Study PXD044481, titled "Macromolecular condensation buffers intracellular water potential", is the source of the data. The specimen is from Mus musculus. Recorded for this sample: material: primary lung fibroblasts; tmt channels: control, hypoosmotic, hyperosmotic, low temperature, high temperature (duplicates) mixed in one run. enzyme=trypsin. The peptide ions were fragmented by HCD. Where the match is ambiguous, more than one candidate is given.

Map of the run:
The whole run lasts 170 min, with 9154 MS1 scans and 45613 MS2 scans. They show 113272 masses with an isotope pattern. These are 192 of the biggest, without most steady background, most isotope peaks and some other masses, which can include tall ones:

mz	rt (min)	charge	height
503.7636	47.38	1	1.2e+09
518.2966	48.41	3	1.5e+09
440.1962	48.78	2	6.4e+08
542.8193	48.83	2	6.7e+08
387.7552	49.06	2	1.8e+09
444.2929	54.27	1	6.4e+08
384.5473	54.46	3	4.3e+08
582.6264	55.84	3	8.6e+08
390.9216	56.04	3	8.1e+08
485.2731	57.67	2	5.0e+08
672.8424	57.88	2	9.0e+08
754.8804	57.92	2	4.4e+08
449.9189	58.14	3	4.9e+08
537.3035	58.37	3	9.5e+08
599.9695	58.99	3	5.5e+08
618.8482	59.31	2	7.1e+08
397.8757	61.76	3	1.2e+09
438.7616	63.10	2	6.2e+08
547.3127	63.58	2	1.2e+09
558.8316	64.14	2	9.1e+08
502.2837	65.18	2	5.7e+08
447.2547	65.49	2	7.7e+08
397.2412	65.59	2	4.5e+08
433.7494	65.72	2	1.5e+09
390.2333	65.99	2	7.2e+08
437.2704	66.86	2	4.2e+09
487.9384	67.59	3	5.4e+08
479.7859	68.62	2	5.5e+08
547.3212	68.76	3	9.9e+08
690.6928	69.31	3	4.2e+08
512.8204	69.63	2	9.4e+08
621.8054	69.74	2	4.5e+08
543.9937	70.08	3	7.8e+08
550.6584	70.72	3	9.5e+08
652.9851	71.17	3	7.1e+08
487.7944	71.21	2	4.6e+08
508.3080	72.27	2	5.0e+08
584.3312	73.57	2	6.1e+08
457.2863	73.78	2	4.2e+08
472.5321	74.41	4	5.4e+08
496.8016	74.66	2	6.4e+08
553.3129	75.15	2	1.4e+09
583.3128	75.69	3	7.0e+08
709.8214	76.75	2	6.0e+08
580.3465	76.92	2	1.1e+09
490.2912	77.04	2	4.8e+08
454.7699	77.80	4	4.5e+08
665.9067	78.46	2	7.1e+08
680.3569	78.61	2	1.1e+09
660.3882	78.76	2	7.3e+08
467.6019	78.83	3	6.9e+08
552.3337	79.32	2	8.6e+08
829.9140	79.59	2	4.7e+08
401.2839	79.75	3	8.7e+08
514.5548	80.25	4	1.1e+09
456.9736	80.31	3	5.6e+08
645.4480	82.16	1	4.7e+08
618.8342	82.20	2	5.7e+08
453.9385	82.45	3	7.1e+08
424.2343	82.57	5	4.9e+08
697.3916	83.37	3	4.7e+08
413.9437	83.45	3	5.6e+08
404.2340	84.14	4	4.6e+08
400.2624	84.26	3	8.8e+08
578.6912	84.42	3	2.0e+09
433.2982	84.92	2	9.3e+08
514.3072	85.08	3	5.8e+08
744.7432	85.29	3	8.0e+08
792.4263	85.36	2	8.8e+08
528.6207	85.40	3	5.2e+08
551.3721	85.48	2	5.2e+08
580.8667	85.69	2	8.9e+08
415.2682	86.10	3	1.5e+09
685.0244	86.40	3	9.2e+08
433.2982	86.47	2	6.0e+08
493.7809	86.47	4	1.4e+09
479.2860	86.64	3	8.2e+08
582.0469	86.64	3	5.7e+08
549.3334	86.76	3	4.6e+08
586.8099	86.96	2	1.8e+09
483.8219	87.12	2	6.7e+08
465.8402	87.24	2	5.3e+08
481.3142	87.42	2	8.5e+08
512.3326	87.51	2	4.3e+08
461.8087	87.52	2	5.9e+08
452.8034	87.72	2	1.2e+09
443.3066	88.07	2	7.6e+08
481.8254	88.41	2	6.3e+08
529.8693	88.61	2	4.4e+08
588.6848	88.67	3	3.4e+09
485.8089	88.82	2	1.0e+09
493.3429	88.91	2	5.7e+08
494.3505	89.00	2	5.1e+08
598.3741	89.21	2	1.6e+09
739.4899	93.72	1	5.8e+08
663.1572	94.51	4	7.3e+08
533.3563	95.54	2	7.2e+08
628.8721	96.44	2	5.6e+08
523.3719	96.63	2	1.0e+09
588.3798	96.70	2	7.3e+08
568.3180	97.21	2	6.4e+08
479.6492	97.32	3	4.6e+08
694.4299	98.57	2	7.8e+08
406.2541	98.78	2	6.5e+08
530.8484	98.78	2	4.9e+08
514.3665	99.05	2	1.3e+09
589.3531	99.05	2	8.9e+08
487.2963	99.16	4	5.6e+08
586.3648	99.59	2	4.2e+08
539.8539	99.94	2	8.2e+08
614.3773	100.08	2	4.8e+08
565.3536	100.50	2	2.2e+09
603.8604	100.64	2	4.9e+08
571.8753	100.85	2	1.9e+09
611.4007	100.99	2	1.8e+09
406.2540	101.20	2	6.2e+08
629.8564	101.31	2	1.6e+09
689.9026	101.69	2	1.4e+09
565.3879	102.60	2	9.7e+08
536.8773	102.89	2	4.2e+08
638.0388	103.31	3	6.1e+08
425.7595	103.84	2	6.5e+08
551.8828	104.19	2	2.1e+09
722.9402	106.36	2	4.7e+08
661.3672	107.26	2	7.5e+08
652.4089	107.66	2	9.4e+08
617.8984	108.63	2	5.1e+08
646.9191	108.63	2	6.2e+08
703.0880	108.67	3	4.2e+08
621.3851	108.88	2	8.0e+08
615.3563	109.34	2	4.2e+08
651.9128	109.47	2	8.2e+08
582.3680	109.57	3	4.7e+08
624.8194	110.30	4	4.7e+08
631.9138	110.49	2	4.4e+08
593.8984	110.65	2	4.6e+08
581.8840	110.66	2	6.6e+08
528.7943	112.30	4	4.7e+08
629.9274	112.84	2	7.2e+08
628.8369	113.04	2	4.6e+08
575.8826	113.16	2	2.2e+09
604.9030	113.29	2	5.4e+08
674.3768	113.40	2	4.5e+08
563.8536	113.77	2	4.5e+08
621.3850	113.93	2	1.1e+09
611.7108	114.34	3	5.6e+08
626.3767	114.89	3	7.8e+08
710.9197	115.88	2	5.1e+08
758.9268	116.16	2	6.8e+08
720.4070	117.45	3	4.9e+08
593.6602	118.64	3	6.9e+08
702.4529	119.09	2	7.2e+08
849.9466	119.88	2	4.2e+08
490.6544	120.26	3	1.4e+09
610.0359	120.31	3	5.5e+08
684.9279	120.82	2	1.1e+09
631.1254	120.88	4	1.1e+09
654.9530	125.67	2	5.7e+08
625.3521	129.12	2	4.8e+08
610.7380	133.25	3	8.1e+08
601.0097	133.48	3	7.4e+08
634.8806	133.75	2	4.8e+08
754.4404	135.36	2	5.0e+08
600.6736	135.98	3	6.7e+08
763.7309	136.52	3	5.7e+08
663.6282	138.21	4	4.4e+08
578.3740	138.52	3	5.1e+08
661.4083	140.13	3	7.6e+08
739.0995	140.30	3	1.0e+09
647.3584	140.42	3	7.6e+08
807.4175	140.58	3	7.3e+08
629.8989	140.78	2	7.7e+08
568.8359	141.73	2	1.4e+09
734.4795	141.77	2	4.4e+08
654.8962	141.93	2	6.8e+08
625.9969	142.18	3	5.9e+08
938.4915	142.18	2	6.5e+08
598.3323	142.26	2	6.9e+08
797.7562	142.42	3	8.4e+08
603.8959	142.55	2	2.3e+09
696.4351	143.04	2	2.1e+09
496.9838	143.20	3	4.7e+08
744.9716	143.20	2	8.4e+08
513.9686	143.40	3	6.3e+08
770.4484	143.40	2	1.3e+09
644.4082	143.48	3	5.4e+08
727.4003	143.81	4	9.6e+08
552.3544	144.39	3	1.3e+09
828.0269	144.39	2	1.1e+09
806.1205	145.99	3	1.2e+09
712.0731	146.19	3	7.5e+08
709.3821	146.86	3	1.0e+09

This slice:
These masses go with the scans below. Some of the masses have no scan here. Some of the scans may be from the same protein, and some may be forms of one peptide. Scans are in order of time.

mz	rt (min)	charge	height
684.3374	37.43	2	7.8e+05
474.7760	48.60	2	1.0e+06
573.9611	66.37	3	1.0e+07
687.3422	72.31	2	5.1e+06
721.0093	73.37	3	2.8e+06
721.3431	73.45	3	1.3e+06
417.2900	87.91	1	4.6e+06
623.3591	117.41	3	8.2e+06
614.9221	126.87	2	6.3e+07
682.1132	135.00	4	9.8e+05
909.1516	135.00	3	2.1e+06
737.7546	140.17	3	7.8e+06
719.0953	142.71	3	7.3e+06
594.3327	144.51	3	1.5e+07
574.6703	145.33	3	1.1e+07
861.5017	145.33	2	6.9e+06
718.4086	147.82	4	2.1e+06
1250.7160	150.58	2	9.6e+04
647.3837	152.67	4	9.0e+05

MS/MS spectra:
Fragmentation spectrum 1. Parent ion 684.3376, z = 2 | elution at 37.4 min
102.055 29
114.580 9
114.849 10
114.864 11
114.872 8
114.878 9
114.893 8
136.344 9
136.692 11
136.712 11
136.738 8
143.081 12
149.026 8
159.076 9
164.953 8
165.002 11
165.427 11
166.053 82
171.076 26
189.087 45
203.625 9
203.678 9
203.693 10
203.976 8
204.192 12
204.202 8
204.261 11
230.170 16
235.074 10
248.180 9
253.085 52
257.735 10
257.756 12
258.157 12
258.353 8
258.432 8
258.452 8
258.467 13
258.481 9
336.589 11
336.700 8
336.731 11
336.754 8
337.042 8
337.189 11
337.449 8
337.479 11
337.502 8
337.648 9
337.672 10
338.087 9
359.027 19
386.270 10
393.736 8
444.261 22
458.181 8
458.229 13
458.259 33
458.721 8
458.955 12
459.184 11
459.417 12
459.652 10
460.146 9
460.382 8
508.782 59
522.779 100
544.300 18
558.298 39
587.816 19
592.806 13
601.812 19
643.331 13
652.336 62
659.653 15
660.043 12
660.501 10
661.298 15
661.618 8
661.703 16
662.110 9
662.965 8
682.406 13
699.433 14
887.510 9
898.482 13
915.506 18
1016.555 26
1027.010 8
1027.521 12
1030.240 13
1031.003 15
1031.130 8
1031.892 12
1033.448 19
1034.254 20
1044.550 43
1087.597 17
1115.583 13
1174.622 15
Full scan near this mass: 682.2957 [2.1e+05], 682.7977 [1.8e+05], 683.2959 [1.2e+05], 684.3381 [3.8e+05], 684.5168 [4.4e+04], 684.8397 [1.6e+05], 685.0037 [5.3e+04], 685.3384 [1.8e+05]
Peak annotations: y1 +M(+15.99) 166.053, y2 +S 253.085, b1 +(+229.16)-R 386.270, b4 +LAE 699.433, b5++ +S 393.736, b6 +E 915.506, b6++ 458.259, b7 +E 1044.550, b7++ 522.779, b8 +A 1115.583, b8++ 558.298, b9++ +S 601.812, y2-CH4SO 189.087, y2-H2O 235.074, b4-NH3 682.406, b6-NH3 898.482, b7-NH3 1027.521, b9-H2O++ 592.806, a6 887.510, a7 1016.555, a8 1087.597, p-CH4SO++ 652.336, E immonium 102.055, whole tag 230.170
Best match: (+229.16)-RLAESEEASM(+15.99)
P(correct): 0.99
From: 26S proteasome non-ATPase regulatory subunit 10 (Psmd10, Q9Z2X2)

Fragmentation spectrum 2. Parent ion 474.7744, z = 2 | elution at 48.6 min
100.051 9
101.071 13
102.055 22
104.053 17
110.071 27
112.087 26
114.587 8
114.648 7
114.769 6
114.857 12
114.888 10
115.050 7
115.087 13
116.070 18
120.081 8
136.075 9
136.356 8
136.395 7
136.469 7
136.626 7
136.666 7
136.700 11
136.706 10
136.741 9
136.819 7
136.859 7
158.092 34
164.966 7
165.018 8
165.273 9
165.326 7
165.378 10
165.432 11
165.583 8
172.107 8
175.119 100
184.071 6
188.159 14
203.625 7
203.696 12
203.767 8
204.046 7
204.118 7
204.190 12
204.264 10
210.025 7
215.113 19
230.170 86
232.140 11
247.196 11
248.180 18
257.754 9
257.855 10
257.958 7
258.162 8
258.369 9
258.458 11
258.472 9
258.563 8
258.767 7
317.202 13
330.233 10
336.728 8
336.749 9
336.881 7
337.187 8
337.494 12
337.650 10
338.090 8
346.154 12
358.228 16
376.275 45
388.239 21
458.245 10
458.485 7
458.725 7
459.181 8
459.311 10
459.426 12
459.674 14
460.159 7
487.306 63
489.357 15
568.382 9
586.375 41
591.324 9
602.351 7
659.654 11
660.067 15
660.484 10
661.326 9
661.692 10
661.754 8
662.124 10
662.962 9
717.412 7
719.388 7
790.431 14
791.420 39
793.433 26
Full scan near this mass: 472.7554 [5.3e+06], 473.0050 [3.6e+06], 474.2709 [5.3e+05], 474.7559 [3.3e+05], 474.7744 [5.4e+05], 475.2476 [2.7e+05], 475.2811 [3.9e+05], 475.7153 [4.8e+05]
Peak annotations: y1 +R 175.119, y2 +G 232.140, b1 +(+229.16)-S 317.202, b2 +A 388.239, b3 +V 487.306, b4 +V 586.375, b5 +M 717.412, y1-NH3 158.092, y2-NH3 215.113, y3-NH3 346.154, a3 459.311, M immonium 104.053, R-NH3 immonium 112.087, whole tag 230.170
Best match: (+229.16)-SAVVMGR
P(correct): 0.90
From: Nonsense-mediated mRNA decay factor SMG8 (Smg8, Q8VE18)

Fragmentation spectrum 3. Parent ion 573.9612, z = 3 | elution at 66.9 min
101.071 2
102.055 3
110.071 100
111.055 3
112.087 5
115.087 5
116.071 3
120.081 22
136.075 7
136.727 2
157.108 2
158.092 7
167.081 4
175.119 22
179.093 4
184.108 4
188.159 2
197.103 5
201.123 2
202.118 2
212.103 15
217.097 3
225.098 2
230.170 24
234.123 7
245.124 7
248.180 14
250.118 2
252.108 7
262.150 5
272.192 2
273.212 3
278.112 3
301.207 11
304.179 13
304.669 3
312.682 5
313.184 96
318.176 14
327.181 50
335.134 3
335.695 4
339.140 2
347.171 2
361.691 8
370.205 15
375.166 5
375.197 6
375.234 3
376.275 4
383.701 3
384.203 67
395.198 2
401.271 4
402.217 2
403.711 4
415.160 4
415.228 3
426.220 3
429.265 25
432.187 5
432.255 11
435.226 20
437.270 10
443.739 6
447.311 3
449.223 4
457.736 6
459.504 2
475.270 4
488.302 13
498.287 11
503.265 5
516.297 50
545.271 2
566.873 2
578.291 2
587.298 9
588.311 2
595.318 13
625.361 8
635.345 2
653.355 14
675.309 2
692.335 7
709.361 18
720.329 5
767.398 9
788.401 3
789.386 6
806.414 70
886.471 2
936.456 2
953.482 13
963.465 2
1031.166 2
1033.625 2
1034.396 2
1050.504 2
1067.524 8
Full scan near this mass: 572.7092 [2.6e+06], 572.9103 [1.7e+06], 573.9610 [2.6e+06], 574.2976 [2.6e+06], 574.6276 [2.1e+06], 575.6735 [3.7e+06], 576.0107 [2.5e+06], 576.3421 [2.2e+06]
Peak annotations: y1 +R 175.119, y2 +S 262.150, y3 +L 375.234, y4 +G 432.255, y5 +Y 595.318, y6 +N 709.361, y7 +P 806.414, y7++ 403.711, y8 +F 953.482, y9 +N 1067.524, b1 +(+229.16)-A 301.207, b2 +Q 429.265, b3 +S 516.297, b4 +H 653.355, b4++ 327.181, b5 +N 767.398, b5++ 384.203, b6++ +F 457.736, y1-H2O 157.108, y1-NH3 158.092, y2-NH3 245.124, y4-NH3 415.228, y5-NH3 578.291, y6-NH3 692.335, y7-H2O 788.401, y7-NH3 789.386, y7-NH3++ 395.198, y8-NH3 936.456, y9-NH3 1050.504, b3-H2O 498.287, b4-H2O 635.345, b4-H2O++ 318.176, b5-H2O++ 375.197, b6-NH3++ 449.223, a1 273.212, a2 401.271, a3 488.302, a4 625.361, internal PN-CO 184.108, internal SH-CO 197.103, internal LS 201.123, internal PN 212.103, internal SH 225.098, internal NY-CO 250.118, internal HN 252.108, internal NY 278.112, internal NYG 335.134, internal SHN 339.140, internal PNY 375.166, internal PNYG 432.187, internal PNYGL 545.271, Q immonium 101.071, H immonium 110.071, R-NH3 immonium 112.087, F immonium 120.081, Y immonium 136.075, whole tag 230.170
Best match: (+229.16)-AQSHNFPNYGLSR
P(correct): 0.99
From: Haloacid dehalogenase-like hydrolase domain-containing protein 3 (Hdhd3, Q9CYW4)

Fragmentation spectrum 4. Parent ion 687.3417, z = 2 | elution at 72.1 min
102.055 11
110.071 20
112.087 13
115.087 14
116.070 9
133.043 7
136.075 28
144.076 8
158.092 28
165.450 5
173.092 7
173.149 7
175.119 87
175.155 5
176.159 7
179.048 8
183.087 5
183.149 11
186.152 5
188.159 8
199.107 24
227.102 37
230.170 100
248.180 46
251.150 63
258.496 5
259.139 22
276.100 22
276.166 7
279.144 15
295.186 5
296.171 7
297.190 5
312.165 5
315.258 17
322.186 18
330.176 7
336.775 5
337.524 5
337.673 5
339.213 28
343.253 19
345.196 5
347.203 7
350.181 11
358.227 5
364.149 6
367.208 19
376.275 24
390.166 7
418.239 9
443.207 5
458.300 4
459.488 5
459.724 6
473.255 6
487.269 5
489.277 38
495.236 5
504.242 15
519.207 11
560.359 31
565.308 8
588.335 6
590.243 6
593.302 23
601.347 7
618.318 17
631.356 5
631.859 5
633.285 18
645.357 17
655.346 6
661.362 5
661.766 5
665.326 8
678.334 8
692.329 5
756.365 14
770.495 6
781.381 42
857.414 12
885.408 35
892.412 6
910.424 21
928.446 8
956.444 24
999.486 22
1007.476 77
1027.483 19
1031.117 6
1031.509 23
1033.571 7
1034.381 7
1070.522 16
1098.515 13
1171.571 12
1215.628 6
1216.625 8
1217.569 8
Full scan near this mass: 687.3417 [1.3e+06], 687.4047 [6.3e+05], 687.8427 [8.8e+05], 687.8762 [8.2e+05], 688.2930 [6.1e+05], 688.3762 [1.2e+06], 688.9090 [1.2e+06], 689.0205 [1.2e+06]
Peak annotations: y1 +R 175.119, y2 +T 276.166, y4 +NV 489.277, y5 +E 618.318, b4 756.365, b5 +E 885.408, b7 +NV 1098.515, y1-NH3 158.092, y2-NH3 259.139, a5 857.414, a7 1070.522, p-H2O++ 678.334, E immonium 102.055, R-NH3 immonium 112.087, whole tag 230.170
Best match: (+229.16)-M(+15.99)TMFENVTR
P(correct): 0.25
Not ruled out: (+229.16)-MTM(+15.99)FENVTR (0.05)
Too few site-determining ions to place the modification firmly.
From: Gasdermin-A (Gsdma, Q9EST1), if the peptide is right

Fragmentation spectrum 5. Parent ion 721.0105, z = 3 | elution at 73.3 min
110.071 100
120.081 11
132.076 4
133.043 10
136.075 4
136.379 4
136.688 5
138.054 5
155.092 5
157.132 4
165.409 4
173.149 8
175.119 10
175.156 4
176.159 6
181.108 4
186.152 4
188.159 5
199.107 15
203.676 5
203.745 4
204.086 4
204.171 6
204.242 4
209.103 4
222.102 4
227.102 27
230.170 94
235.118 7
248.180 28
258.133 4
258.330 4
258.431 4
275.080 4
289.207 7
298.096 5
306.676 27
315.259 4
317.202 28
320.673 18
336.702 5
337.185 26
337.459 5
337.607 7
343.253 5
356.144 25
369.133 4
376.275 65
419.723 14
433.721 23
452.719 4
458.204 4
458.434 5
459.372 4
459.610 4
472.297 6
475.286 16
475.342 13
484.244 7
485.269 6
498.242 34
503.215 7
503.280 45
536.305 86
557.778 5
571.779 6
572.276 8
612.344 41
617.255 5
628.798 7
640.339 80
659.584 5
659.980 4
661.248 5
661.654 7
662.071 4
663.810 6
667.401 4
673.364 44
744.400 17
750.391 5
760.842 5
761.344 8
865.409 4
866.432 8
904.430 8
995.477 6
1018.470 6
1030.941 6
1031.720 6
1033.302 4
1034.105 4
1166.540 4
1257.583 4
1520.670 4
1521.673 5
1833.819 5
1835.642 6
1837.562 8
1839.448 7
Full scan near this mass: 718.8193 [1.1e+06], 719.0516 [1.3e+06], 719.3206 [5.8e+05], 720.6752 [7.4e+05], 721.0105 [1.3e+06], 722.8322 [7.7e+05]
Peak annotations: y1 +K(+229.16) 376.275, y2 +C(+57.02) 536.305, y3 +H 673.364, y3++ 337.185, y4 +A 744.400, y5 +C(+57.02) 904.430, y5++ 452.719, y6 +N 1018.470, y10 1520.670, y10++ 760.842, b1 +(+229.16)-S 317.202, b2 +W 503.280, b3 +H 640.339, b3++ 320.673, b5 +PE 866.432, b5++ 433.721, b6 +E 995.477, b6++ 498.242, b7++ +F 571.779, b8++ +N 628.798, b2-H2O 485.269, a1 289.207, a2 475.286, a3 612.344, internal AH-CO 181.108, internal PE-CO 199.107, internal AH 209.103, internal PE 227.102, internal HP 235.118, internal NC(+57.02) 275.080, internal HC(+57.02) 298.096, internal PEE 356.144, internal C(+57.02)AH 369.133, internal PEEF 503.215, internal PEEFN 617.255, H immonium 110.071, F immonium 120.081, C(cam) immonium 133.043, whole tag 230.170, b7++ iso1 572.276, y10++ iso1 761.344, y10 iso1 1521.673
Best match: (+229.16)-SWHPEEFNC(+57.02)AHC(+57.02)K(+229.16) via the M+1 peak
P(correct): 0.99
From: PDZ and LIM domain protein 5 (Pdlim5, Q8CI51)

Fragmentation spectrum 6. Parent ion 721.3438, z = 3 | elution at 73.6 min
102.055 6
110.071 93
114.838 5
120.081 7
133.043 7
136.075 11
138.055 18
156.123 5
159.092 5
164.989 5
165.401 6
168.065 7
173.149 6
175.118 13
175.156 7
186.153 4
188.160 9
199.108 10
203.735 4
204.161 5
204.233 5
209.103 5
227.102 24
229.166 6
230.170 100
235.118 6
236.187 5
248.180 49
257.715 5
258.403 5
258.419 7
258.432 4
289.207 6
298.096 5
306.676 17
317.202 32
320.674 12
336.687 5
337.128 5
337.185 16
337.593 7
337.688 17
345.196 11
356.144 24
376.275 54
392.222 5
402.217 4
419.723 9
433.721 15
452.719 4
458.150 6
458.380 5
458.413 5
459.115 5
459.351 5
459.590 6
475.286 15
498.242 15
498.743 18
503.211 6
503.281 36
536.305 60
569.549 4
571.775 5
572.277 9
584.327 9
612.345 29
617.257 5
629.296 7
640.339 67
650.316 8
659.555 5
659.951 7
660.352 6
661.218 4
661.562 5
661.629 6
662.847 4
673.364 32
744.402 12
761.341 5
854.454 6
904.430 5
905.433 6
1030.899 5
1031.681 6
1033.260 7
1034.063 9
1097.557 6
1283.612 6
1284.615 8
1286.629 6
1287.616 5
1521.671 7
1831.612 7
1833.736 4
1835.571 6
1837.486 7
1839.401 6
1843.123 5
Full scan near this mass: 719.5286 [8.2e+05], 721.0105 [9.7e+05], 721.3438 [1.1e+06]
Peak annotations: y1 +K(+229.16) 376.275, y2 +C(+57.02) 536.305, y3 +H 673.364, y3++ 337.185, y4 +A 744.402, y5 +C(+57.02) 904.430, y5++ 452.719, b1 +(+229.16)-S 317.202, b2 +W 503.281, b3 +H 640.339, b3++ 320.674, b5++ +PE 433.721, b6++ +E 498.242, b7++ +F 571.775, a1 289.207, a2 475.286, a3 612.345, internal PE-CO 199.108, internal AH 209.103, internal PE 227.102, internal HP 235.118, internal HC(+57.02) 298.096, internal PEE 356.144, internal PEEF 503.211, internal PEEFN 617.257, E immonium 102.055, H immonium 110.071, F immonium 120.081, C(cam) immonium 133.043, W immonium 159.092, whole tag 230.170, y3++ iso1 337.688, b6++ iso1 498.743, b7++ iso1 572.277, y5 iso1 905.433
Best match: (+229.16)-SWHPEEFNC(+57.02)AHC(+57.02)K(+229.16) via the M+2 peak
P(correct): 0.65
Not ruled out: (+229.16)-SWHPEEFN(+0.98)C(+57.02)AHC(+57.02)K(+229.16) via the M+1 peak (0.30)
The extra dalton could be deamidation or an isotope peak.
From: PDZ and LIM domain protein 5 (Pdlim5, Q8CI51)

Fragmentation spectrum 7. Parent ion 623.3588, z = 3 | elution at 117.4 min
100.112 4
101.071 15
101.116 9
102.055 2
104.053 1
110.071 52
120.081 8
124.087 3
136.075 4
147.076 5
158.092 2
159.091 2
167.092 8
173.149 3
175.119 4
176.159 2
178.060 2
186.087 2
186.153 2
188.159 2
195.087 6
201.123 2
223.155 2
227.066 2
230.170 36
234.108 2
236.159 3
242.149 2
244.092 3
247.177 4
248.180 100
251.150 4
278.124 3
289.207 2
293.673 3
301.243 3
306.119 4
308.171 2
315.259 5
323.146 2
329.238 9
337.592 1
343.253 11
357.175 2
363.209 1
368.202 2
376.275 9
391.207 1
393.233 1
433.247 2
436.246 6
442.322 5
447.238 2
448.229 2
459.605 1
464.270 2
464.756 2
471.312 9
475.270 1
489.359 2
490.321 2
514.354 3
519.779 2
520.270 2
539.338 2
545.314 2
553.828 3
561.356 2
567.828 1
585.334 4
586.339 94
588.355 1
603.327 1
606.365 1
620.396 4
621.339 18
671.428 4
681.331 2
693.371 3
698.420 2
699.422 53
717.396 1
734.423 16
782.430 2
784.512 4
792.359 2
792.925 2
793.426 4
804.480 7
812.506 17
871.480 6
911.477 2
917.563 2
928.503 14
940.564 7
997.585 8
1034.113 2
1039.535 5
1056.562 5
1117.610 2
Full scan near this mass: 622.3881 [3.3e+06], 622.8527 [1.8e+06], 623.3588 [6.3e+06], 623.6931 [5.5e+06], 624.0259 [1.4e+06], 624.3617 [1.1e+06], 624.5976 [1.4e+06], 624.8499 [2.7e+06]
Peak annotations: -
Best match: unidentified

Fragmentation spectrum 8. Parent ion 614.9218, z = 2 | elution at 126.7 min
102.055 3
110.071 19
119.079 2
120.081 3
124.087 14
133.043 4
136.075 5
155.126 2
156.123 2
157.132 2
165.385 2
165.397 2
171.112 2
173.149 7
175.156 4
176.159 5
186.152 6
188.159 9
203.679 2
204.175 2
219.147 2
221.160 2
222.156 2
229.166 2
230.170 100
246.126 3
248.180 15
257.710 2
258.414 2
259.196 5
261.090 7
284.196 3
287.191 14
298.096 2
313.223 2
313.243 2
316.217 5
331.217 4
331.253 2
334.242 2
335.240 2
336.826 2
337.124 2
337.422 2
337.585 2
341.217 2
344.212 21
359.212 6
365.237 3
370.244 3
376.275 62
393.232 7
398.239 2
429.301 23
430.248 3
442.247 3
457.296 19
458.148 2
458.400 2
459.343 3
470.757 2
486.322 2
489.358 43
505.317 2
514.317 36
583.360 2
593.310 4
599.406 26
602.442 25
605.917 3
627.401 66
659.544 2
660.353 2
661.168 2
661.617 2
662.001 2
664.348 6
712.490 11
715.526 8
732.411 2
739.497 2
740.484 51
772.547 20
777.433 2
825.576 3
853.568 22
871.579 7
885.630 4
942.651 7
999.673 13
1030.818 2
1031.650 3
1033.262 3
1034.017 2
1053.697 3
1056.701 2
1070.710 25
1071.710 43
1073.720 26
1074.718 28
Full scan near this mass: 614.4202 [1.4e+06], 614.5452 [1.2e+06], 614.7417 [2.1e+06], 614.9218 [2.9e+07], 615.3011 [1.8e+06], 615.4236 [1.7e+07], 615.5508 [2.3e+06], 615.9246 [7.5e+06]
Peak annotations: y1 +K(+229.16) 376.275, y2 +L 489.358, y3 +I 602.442, y4 +L 715.526, y5 +G 772.547, y6 +L 885.630, y7 +G 942.651, b1 +(+229.16)-G 287.191, b2 +G 344.212, b3 +L 457.296, b4 +G 514.317, b5 +L 627.401, b6 +I 740.484, b7 +L 853.568, a1 259.196, a2 316.217, a3 429.301, a4 486.322, a5 599.406, a6 712.490, a7 825.576, p-H2O++ 605.917, internal GL 171.112, internal LGL 284.196, internal GLGL 341.217, whole tag 230.170
Best match: (+229.16)-GGLGLILK(+229.16)
P(correct): 0.99
From: 26S proteasome non-ATPase regulatory subunit 10 (Psmd10, Q9Z2X2)

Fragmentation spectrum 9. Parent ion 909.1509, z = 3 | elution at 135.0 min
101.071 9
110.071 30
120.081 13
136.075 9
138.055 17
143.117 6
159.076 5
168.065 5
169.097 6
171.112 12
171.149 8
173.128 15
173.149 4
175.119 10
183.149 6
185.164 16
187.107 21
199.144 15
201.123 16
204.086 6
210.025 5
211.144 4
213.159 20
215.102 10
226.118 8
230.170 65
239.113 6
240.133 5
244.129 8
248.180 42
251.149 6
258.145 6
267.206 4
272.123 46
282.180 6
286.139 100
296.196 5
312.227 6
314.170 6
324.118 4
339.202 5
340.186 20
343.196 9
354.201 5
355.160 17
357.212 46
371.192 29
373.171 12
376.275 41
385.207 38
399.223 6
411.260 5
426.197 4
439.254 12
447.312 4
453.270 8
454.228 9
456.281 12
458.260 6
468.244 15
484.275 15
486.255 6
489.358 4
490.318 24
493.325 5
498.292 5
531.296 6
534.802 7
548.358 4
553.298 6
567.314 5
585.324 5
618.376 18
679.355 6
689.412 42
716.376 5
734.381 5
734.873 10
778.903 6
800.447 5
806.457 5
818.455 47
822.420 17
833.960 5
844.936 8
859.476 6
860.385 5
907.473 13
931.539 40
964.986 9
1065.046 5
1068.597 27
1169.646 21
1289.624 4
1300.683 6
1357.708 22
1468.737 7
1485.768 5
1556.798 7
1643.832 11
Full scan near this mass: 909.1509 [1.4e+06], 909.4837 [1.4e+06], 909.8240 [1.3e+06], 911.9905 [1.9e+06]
Peak annotations: y1 +K(+229.16) 376.275, y2 +N 490.318, y3 +Q 618.376, y4 +A 689.412, y5 +E 818.455, y6 +L 931.539, y7 +H 1068.597, y7++ 534.802, y8++ +T 585.324, y9 +M 1300.683, y10 +G 1357.708, y10++ 679.355, y11 +Q 1485.768, y12++ +A 778.903, y13 +S 1643.832, y13++ 822.420, y15++ +GI 907.473, y16++ +D 964.986, y18++ +SI 1065.046, b2 +IG 171.112, b3 +D 286.139, b4 +V 385.207, b5 +V 484.275, b12 1169.646, b16 1556.798, y5-H2O 800.447, y11-NH3 1468.737, y11-H2O++ 734.381, y11-NH3++ 734.873, a2 143.117, a3 258.145, a4 357.212, a5 456.281, internal SA 159.076, internal VV-CO 171.149, internal LS-CO 173.128, internal VL-CO 185.164, internal DV-CO 187.107, internal VV 199.144, internal LS 201.123, internal VL 213.159, internal DV 215.102, internal TH 239.113, internal HL 251.149, internal GDV 272.123, internal VVL 312.227, internal DVV 314.170, internal GDVV 371.192, internal SIDG 373.171, internal IDGI 399.223, Q immonium 101.071, H immonium 110.071, whole tag 230.170
Best match: IGDVVLSIDGISAQGMTHLEAQNK(+229.16)
P(correct): 0.99
From: PDZ and LIM domain protein 5 (Pdlim5, Q8CI51)

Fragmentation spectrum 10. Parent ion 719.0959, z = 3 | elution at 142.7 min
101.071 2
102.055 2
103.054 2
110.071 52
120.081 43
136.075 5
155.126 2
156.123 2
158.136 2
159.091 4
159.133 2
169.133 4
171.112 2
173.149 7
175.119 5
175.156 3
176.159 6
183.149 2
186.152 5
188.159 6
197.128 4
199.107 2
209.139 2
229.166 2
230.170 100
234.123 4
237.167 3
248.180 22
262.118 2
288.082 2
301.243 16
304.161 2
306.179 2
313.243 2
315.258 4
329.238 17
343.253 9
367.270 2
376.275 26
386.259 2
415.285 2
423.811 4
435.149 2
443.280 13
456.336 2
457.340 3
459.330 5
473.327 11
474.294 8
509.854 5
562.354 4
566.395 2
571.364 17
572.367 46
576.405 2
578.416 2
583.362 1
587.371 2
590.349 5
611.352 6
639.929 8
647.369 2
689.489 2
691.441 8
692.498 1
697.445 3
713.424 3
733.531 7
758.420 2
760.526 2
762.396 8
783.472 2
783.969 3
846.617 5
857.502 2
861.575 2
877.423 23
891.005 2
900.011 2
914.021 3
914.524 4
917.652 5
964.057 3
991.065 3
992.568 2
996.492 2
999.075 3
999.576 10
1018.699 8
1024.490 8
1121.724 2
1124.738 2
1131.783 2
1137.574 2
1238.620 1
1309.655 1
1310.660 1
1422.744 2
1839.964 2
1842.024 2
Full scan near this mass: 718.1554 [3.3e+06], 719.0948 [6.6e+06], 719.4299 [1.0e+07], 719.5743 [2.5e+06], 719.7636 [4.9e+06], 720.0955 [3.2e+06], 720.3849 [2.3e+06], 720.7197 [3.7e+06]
Peak annotations: y1 +K(+229.16) 376.275, y2 +K(+229.16) 733.531, y2++ 367.270, y3 +L 846.617, y3++ 423.811, y4 +A 917.652, y4++ 459.330, y5 +T 1018.699, y5++ 509.854, y6 +L 1131.783, y6++ 566.395, y7++ +F 639.929, y8++ +D 697.445, y10++ +GD 783.472, y12++ +NF 914.021, b1 +(+229.16)-V 329.238, b2 +N 443.280, b3 +F 590.349, b4 +G 647.369, b5 +D 762.396, b6 +D 877.423, b7 +F 1024.490, b8 +L 1137.574, b9 +T 1238.620, b10 +A 1309.655, b11 +L 1422.744, a1 301.243, a2 415.285, a3 562.354, a7 996.492, p-NH3+++ 713.424, internal GDD 288.082, internal FGDD 435.149, F immonium 120.081, whole tag 230.170, y10++ iso1 783.969, y12++ iso1 914.524, b10 iso1 1310.660
Best match: (+229.16)-VNFGDDFLTALK(+229.16)K(+229.16)
P(correct): 0.99
From: Tubulin-specific chaperone E (Tbce, Q8CIV8)

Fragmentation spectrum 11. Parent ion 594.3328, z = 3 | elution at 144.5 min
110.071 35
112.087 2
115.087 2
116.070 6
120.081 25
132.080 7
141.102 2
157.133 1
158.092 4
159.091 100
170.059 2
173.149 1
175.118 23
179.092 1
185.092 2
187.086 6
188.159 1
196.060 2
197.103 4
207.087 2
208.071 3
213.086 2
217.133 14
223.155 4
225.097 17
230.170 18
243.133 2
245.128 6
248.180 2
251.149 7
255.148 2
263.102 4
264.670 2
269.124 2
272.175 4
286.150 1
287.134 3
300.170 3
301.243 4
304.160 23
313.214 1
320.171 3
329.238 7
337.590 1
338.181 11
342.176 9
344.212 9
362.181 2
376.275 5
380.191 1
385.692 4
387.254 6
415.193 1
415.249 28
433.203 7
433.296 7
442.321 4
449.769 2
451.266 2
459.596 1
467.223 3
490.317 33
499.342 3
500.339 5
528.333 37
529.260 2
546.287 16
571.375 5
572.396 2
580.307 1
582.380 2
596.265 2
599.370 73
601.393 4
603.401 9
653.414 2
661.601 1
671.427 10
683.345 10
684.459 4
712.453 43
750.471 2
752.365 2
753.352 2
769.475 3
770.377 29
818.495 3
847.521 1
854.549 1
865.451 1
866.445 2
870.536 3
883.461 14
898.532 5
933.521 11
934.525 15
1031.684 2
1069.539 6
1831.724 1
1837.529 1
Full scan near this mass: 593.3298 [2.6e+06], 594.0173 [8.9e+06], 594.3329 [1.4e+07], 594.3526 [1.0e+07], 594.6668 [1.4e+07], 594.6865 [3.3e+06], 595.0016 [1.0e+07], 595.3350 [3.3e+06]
Peak annotations: y1 +R 175.118, y2 +E 304.160, y3 +E 433.203, y4 +L 546.287, y5 +H 683.345, y5++ 342.176, y6 +S 770.377, y6++ 385.692, y7 +L 883.461, y8 +W 1069.539, b1 +(+229.16)-N 344.212, b2 +A 415.249, b3 +L 528.333, b4 +A 599.370, b5 +L 712.453, b6 +W 898.532, y1-NH3 158.092, y2-H2O 286.150, y2-NH3 287.134, y3-H2O 415.193, y4-NH3 529.260, y6-H2O 752.365, y6-NH3 753.352, y7-H2O 865.451, a2 387.254, a3 500.339, a4 571.375, a5 684.459, a6 870.536, internal SH-CO 197.103, internal SH-H2O 207.087, internal HL-CO 223.155, internal SH 225.097, internal LE 243.133, internal HL 251.149, internal LW-CO 272.175, internal LW 300.170, internal LSH-H2O 320.171, internal LSH 338.181, internal HLE-H2O 362.181, internal HLE 380.191, internal LSHL 451.266, internal SHLE 467.223, H immonium 110.071, R-NH3 immonium 112.087, W immonium 159.091, whole tag 230.170
Best match: (+229.16)-NALALWLSHLEER
P(correct): 0.99
From: Protein Smaug homolog 2 (Samd4b, Q80XS6)
Likely co-fragmented peptide: (+229.16)-VLGTAFDPFLGGK(+229.16), 3+, precursor 594.02. Ions: y1 376.275, y2 433.296, b2 442.321, y3 490.317, b3 499.342, y4 603.401, b5 671.427, y5 750.471, b6 818.495, y6 847.521, b7 933.521

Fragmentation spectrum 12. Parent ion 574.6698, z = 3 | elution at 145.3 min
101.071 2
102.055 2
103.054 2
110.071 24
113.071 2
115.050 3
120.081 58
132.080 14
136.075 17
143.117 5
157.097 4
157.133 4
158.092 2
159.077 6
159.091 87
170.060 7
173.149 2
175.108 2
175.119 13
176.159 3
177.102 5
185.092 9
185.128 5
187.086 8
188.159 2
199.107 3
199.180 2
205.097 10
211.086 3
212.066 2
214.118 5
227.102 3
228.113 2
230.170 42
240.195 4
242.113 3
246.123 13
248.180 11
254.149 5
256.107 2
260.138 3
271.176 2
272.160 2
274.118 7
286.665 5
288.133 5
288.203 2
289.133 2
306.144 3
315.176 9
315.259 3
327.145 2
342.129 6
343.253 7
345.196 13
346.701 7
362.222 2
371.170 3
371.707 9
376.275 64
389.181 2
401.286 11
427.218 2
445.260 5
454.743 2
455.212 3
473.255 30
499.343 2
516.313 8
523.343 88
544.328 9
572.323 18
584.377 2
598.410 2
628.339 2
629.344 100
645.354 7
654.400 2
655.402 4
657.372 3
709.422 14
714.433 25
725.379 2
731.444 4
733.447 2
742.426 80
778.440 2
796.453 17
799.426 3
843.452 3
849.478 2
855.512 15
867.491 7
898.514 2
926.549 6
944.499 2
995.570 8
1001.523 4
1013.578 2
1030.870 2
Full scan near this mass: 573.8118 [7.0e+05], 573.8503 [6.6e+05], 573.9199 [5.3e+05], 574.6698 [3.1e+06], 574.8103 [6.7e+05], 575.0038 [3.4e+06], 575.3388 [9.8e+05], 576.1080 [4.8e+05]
Peak annotations: y1 +K(+229.16) 376.275, y2 +F 523.343, y3 +W 709.422, y4 +S 796.453, y5 +A 867.491, b1 +(+229.16)-D 345.196, b2 +Q 473.255, b3 +V 572.323, b4 +G 629.344, b5 +I 742.426, b6 +L 855.512, b7 +A 926.549, b8 +S 1013.578, y3-NH3++ 346.701, y4-H2O 778.440, y5-H2O 849.478, b8-H2O 995.570, a2 445.260, a3 544.328, a5 714.433, internal VG 157.097, internal LA-CO 157.133, internal AS 159.077, internal LA 185.128, internal SW-CO 246.123, internal LAS-H2O 254.149, internal SW-H2O 256.107, internal LAS 272.160, internal SW 274.118, Q immonium 101.071, F immonium 120.081, W immonium 159.091, whole tag 230.170
Best match: (+229.16)-DQVGILASWFK(+229.16)
P(correct): 0.99
From: Protein Smaug homolog 2 (Samd4b, Q80XS6)

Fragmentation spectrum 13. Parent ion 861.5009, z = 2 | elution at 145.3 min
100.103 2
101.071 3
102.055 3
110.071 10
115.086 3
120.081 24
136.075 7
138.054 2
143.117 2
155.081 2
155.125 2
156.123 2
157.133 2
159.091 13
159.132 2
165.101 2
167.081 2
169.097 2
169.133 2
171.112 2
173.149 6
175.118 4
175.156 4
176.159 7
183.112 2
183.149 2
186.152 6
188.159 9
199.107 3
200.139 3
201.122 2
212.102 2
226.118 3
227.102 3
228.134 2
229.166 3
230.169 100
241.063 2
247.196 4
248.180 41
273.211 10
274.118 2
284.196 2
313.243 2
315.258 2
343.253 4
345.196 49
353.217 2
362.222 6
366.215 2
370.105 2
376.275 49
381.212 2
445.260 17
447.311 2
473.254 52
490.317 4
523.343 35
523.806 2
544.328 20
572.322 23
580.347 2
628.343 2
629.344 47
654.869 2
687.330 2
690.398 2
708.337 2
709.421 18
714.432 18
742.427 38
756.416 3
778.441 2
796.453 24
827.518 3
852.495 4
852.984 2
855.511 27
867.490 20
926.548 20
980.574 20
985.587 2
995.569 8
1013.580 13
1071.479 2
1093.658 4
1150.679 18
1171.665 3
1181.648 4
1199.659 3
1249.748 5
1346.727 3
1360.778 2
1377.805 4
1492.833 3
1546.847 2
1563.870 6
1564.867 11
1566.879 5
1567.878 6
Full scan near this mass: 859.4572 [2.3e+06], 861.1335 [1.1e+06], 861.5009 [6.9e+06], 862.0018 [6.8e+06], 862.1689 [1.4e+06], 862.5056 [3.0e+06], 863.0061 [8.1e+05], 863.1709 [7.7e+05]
Same neutral mass as scan 12, in a different charge state and at about the same time. The peaks in common include that scan's b6, b7, b8, y1, y2, y3, y4 and y5.
Peak annotations: y1 +K(+229.16) 376.275, y2 +F 523.343, y3 +W 709.421, y4 +S 796.453, y5 +A 867.490, y6 +L 980.574, y7 +I 1093.658, y8 +G 1150.679, y9 +V 1249.748, y10 +Q 1377.805, b1 +(+229.16)-D 345.196, b2 +Q 473.254, b3 +V 572.322, b4 +G 629.344, b5 +I 742.427, b6 +L 855.511, b7 +A 926.548, b8 +S 1013.580, b9 +W 1199.659, b10 +F 1346.727, y4-H2O 778.441, y10-NH3 1360.778, b8-H2O 995.569, b9-H2O 1181.648, a2 445.260, a3 544.328, a5 714.432, a6 827.518, a8 985.587, a9 1171.665, p-H2O++ 852.495, p-NH3++ 852.984, internal GI-CO 143.117, internal GI 171.112, internal QV-CO 200.139, internal QV 228.134, internal SW 274.118, internal GIL 284.196, Q immonium 101.071, F immonium 120.081, W immonium 159.091, whole tag 230.169
Best match: (+229.16)-DQVGILASWFK(+229.16)
P(correct): 0.99
From: Protein Smaug homolog 2 (Samd4b, Q80XS6)

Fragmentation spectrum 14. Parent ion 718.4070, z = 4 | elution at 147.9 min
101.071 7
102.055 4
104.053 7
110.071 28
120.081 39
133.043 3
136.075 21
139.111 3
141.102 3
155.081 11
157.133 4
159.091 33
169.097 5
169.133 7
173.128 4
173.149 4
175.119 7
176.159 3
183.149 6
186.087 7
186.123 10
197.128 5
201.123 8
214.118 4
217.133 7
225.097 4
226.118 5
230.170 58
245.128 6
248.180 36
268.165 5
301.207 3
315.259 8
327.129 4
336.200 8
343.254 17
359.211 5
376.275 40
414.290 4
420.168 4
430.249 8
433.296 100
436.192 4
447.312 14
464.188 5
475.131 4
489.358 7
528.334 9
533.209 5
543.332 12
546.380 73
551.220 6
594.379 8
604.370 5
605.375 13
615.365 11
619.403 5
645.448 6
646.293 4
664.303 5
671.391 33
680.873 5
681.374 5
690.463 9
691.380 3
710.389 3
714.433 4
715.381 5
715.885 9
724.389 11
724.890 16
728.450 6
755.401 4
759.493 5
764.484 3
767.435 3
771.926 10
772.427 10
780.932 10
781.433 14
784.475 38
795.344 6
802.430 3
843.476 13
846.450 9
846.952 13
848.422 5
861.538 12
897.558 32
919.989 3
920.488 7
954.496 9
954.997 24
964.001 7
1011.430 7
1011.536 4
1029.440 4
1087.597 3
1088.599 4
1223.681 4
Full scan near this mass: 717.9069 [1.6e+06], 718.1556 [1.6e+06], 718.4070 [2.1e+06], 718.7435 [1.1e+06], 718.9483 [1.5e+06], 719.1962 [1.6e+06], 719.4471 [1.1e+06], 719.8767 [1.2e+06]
Peak annotations: y1 +K(+229.16) 376.275, y2 +G 433.296, y3 +L 546.380, y4 +V 645.448, y5 +N 759.493, b1 +(+229.16)-E 359.211, b2 +A 430.249, b3 +L 543.332, b4 +Q 671.391, b5 +L 784.475, b6 +I 897.558, b9 +PND 1223.681, b10++ +H 680.873, b11++ +S 724.389, b12++ +L 780.932, b13++ +M 846.450, b14++ +F 919.989, b11-H2O++ 715.381, b12-H2O++ 771.926, b15-H2O++ 954.496, b15-NH3++ 954.997, b16-NH3++ 1011.536, internal SL-CO 173.128, internal AN 186.087, internal NV-CO 186.123, internal SL 201.123, internal NV 214.118, internal HS 225.097, internal PND 327.129, internal PNDH 464.188, internal PNDHS 551.220, internal PNDHSL 664.303, Q immonium 101.071, E immonium 102.055, M immonium 104.053, H immonium 110.071, F immonium 120.081, whole tag 230.170, b10++ iso1 681.374, b11-H2O++ iso1 715.885, b11++ iso1 724.890, b12-H2O++ iso1 772.427, b12++ iso1 781.433, b13++ iso1 846.952, b14++ iso1 920.488
Best match: (+229.16)-EALQLIPNDHSLMFSLANVLGK(+229.16) via the M+2 peak
P(correct): 0.99
From: Protein O-mannosyl-transferase TMTC4 (Tmtc4, Q8BG19)

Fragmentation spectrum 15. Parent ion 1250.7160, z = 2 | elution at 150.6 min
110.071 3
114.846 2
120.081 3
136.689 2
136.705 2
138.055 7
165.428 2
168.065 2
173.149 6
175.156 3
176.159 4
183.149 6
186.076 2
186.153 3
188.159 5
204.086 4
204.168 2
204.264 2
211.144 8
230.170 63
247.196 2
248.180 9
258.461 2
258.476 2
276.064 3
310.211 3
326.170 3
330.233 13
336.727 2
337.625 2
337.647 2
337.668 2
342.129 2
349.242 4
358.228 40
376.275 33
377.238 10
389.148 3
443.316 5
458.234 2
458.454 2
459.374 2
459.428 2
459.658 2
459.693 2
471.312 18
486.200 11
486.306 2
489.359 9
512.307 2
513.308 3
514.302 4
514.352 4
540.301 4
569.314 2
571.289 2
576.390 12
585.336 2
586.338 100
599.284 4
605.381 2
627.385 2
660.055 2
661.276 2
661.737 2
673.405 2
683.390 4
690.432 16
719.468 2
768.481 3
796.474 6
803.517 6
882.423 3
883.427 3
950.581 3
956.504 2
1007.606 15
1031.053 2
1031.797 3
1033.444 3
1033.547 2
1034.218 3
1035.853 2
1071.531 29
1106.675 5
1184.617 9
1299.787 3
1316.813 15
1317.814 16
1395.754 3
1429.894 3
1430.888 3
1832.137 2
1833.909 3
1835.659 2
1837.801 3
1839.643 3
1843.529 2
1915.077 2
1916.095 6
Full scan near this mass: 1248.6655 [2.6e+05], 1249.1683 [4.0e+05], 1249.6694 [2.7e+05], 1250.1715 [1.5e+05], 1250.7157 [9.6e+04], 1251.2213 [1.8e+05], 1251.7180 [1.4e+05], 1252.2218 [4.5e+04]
Peak annotations: y1 +K(+229.16) 376.275, y2 +L 489.359, y3 +S 576.390, y4 +N 690.432, y5 +I 803.517, y6 +F 950.581, y7 +G 1007.606, y8 +V 1106.675, y10 +PL 1316.813, y11 +I 1429.894, y15 1915.077, b1 +(+229.16)-Q 358.228, b2 +L 471.312, b3 +D 586.338, b4 +P 683.390, b5 +L 796.474, b6 +C(+57.02) 956.504, b7 +D 1071.531, b8 +I 1184.617, y4-NH3 673.405, y10-NH3 1299.787, b3-NH3 569.314, a1 330.233, a2 443.316, a5 768.481, internal PL-CO 183.149, internal PL 211.144, internal C(+57.02)D 276.064, internal PLV 310.211, internal LDP 326.170, internal LC(+57.02)D 389.148, internal DPLC(+57.02) 486.200, internal PLVGF 514.302, internal PLC(+57.02)DI 599.284, internal PLVGFI 627.385, F immonium 120.081, whole tag 230.170, y10 iso1 1317.814, y11 iso1 1430.888
Best match: (+229.16)-QLDPLC(+57.02)DIPLVGFINSLK(+229.16)
P(correct): 0.99
From: U3 small nucleolar RNA-interacting protein 2 (Rrp9, Q91WM3)

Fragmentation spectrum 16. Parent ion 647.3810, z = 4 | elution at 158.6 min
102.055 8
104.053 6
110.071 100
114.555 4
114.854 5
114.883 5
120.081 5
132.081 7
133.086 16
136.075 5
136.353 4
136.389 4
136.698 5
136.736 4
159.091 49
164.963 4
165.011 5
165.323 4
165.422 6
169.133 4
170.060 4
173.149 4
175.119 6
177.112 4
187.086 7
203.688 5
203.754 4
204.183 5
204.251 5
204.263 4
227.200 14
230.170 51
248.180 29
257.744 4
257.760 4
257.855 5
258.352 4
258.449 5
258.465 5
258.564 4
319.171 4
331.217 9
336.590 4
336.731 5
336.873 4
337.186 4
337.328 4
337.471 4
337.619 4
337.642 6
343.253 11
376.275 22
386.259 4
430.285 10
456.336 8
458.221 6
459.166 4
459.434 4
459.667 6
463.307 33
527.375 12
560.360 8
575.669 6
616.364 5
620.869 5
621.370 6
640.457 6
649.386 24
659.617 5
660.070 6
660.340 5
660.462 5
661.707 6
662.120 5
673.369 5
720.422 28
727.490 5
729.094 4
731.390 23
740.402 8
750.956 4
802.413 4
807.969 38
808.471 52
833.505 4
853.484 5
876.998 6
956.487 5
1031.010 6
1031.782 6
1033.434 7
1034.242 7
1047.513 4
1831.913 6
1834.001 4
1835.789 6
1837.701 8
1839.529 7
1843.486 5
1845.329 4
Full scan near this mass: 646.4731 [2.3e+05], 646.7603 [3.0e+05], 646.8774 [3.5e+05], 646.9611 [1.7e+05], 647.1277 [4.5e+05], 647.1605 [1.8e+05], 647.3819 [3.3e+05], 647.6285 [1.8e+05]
Peak annotations: -
Best match: none found

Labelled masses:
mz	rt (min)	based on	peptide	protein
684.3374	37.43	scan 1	(+229.16)-RLAESEEASM(+15.99)	Psmd10
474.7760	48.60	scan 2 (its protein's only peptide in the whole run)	(+229.16)-SAVVMGR	Smg8 (rests on one peptide)
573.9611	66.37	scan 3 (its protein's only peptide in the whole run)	(+229.16)-AQSHNFPNYGLSR	Hdhd3 (rests on one peptide)
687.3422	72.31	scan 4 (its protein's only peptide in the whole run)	(+229.16)-M(+15.99)TMFENVTR (only a guess)	Gsdma, if the peptide is right (rests on one peptide)
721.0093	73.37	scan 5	(+229.16)-SWHPEEFNC(+57.02)AHC(+57.02)K(+229.16) via the M+1 peak	Pdlim5
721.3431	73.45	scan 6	(+229.16)-SWHPEEFNC(+57.02)AHC(+57.02)K(+229.16) via the M+2 peak (uncertain)	Pdlim5
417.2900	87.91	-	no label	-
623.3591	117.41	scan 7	no label	-
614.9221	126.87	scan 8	(+229.16)-GGLGLILK(+229.16)	Psmd10
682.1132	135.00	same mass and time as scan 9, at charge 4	IGDVVLSIDGISAQGMTHLEAQNK(+229.16)	Pdlim5
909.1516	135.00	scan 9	IGDVVLSIDGISAQGMTHLEAQNK(+229.16)	Pdlim5
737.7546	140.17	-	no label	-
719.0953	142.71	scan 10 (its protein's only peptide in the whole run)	(+229.16)-VNFGDDFLTALK(+229.16)K(+229.16)	Tbce (rests on one peptide)
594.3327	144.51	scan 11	(+229.16)-NALALWLSHLEER	Samd4b
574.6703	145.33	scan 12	(+229.16)-DQVGILASWFK(+229.16)	Samd4b
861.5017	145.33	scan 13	(+229.16)-DQVGILASWFK(+229.16)	Samd4b
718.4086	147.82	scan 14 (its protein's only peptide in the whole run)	(+229.16)-EALQLIPNDHSLMFSLANVLGK(+229.16) via the M+2 peak	Tmtc4 (rests on one peptide)
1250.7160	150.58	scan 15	(+229.16)-QLDPLC(+57.02)DIPLVGFINSLK(+229.16)	Rrp9
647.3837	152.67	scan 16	no label	-

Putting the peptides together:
- Scans 1 and 8: 2 peptides of 26S proteasome non-ATPase regulatory subunit 10 (Psmd10, Q9Z2X2). These scans cover residues 214-231 of its 231 residues.
- Scans 5, 6 and 9: 2 peptides of PDZ and LIM domain protein 5 (Pdlim5, Q8CI51). These scans cover residues 46-69 and 433-445 of its 591 residues.
- Scans 11, 12 and 13: 2 peptides of Protein Smaug homolog 2 (Samd4b, Q80XS6). These scans cover residues 5-15 and 141-153 of its 687 residues.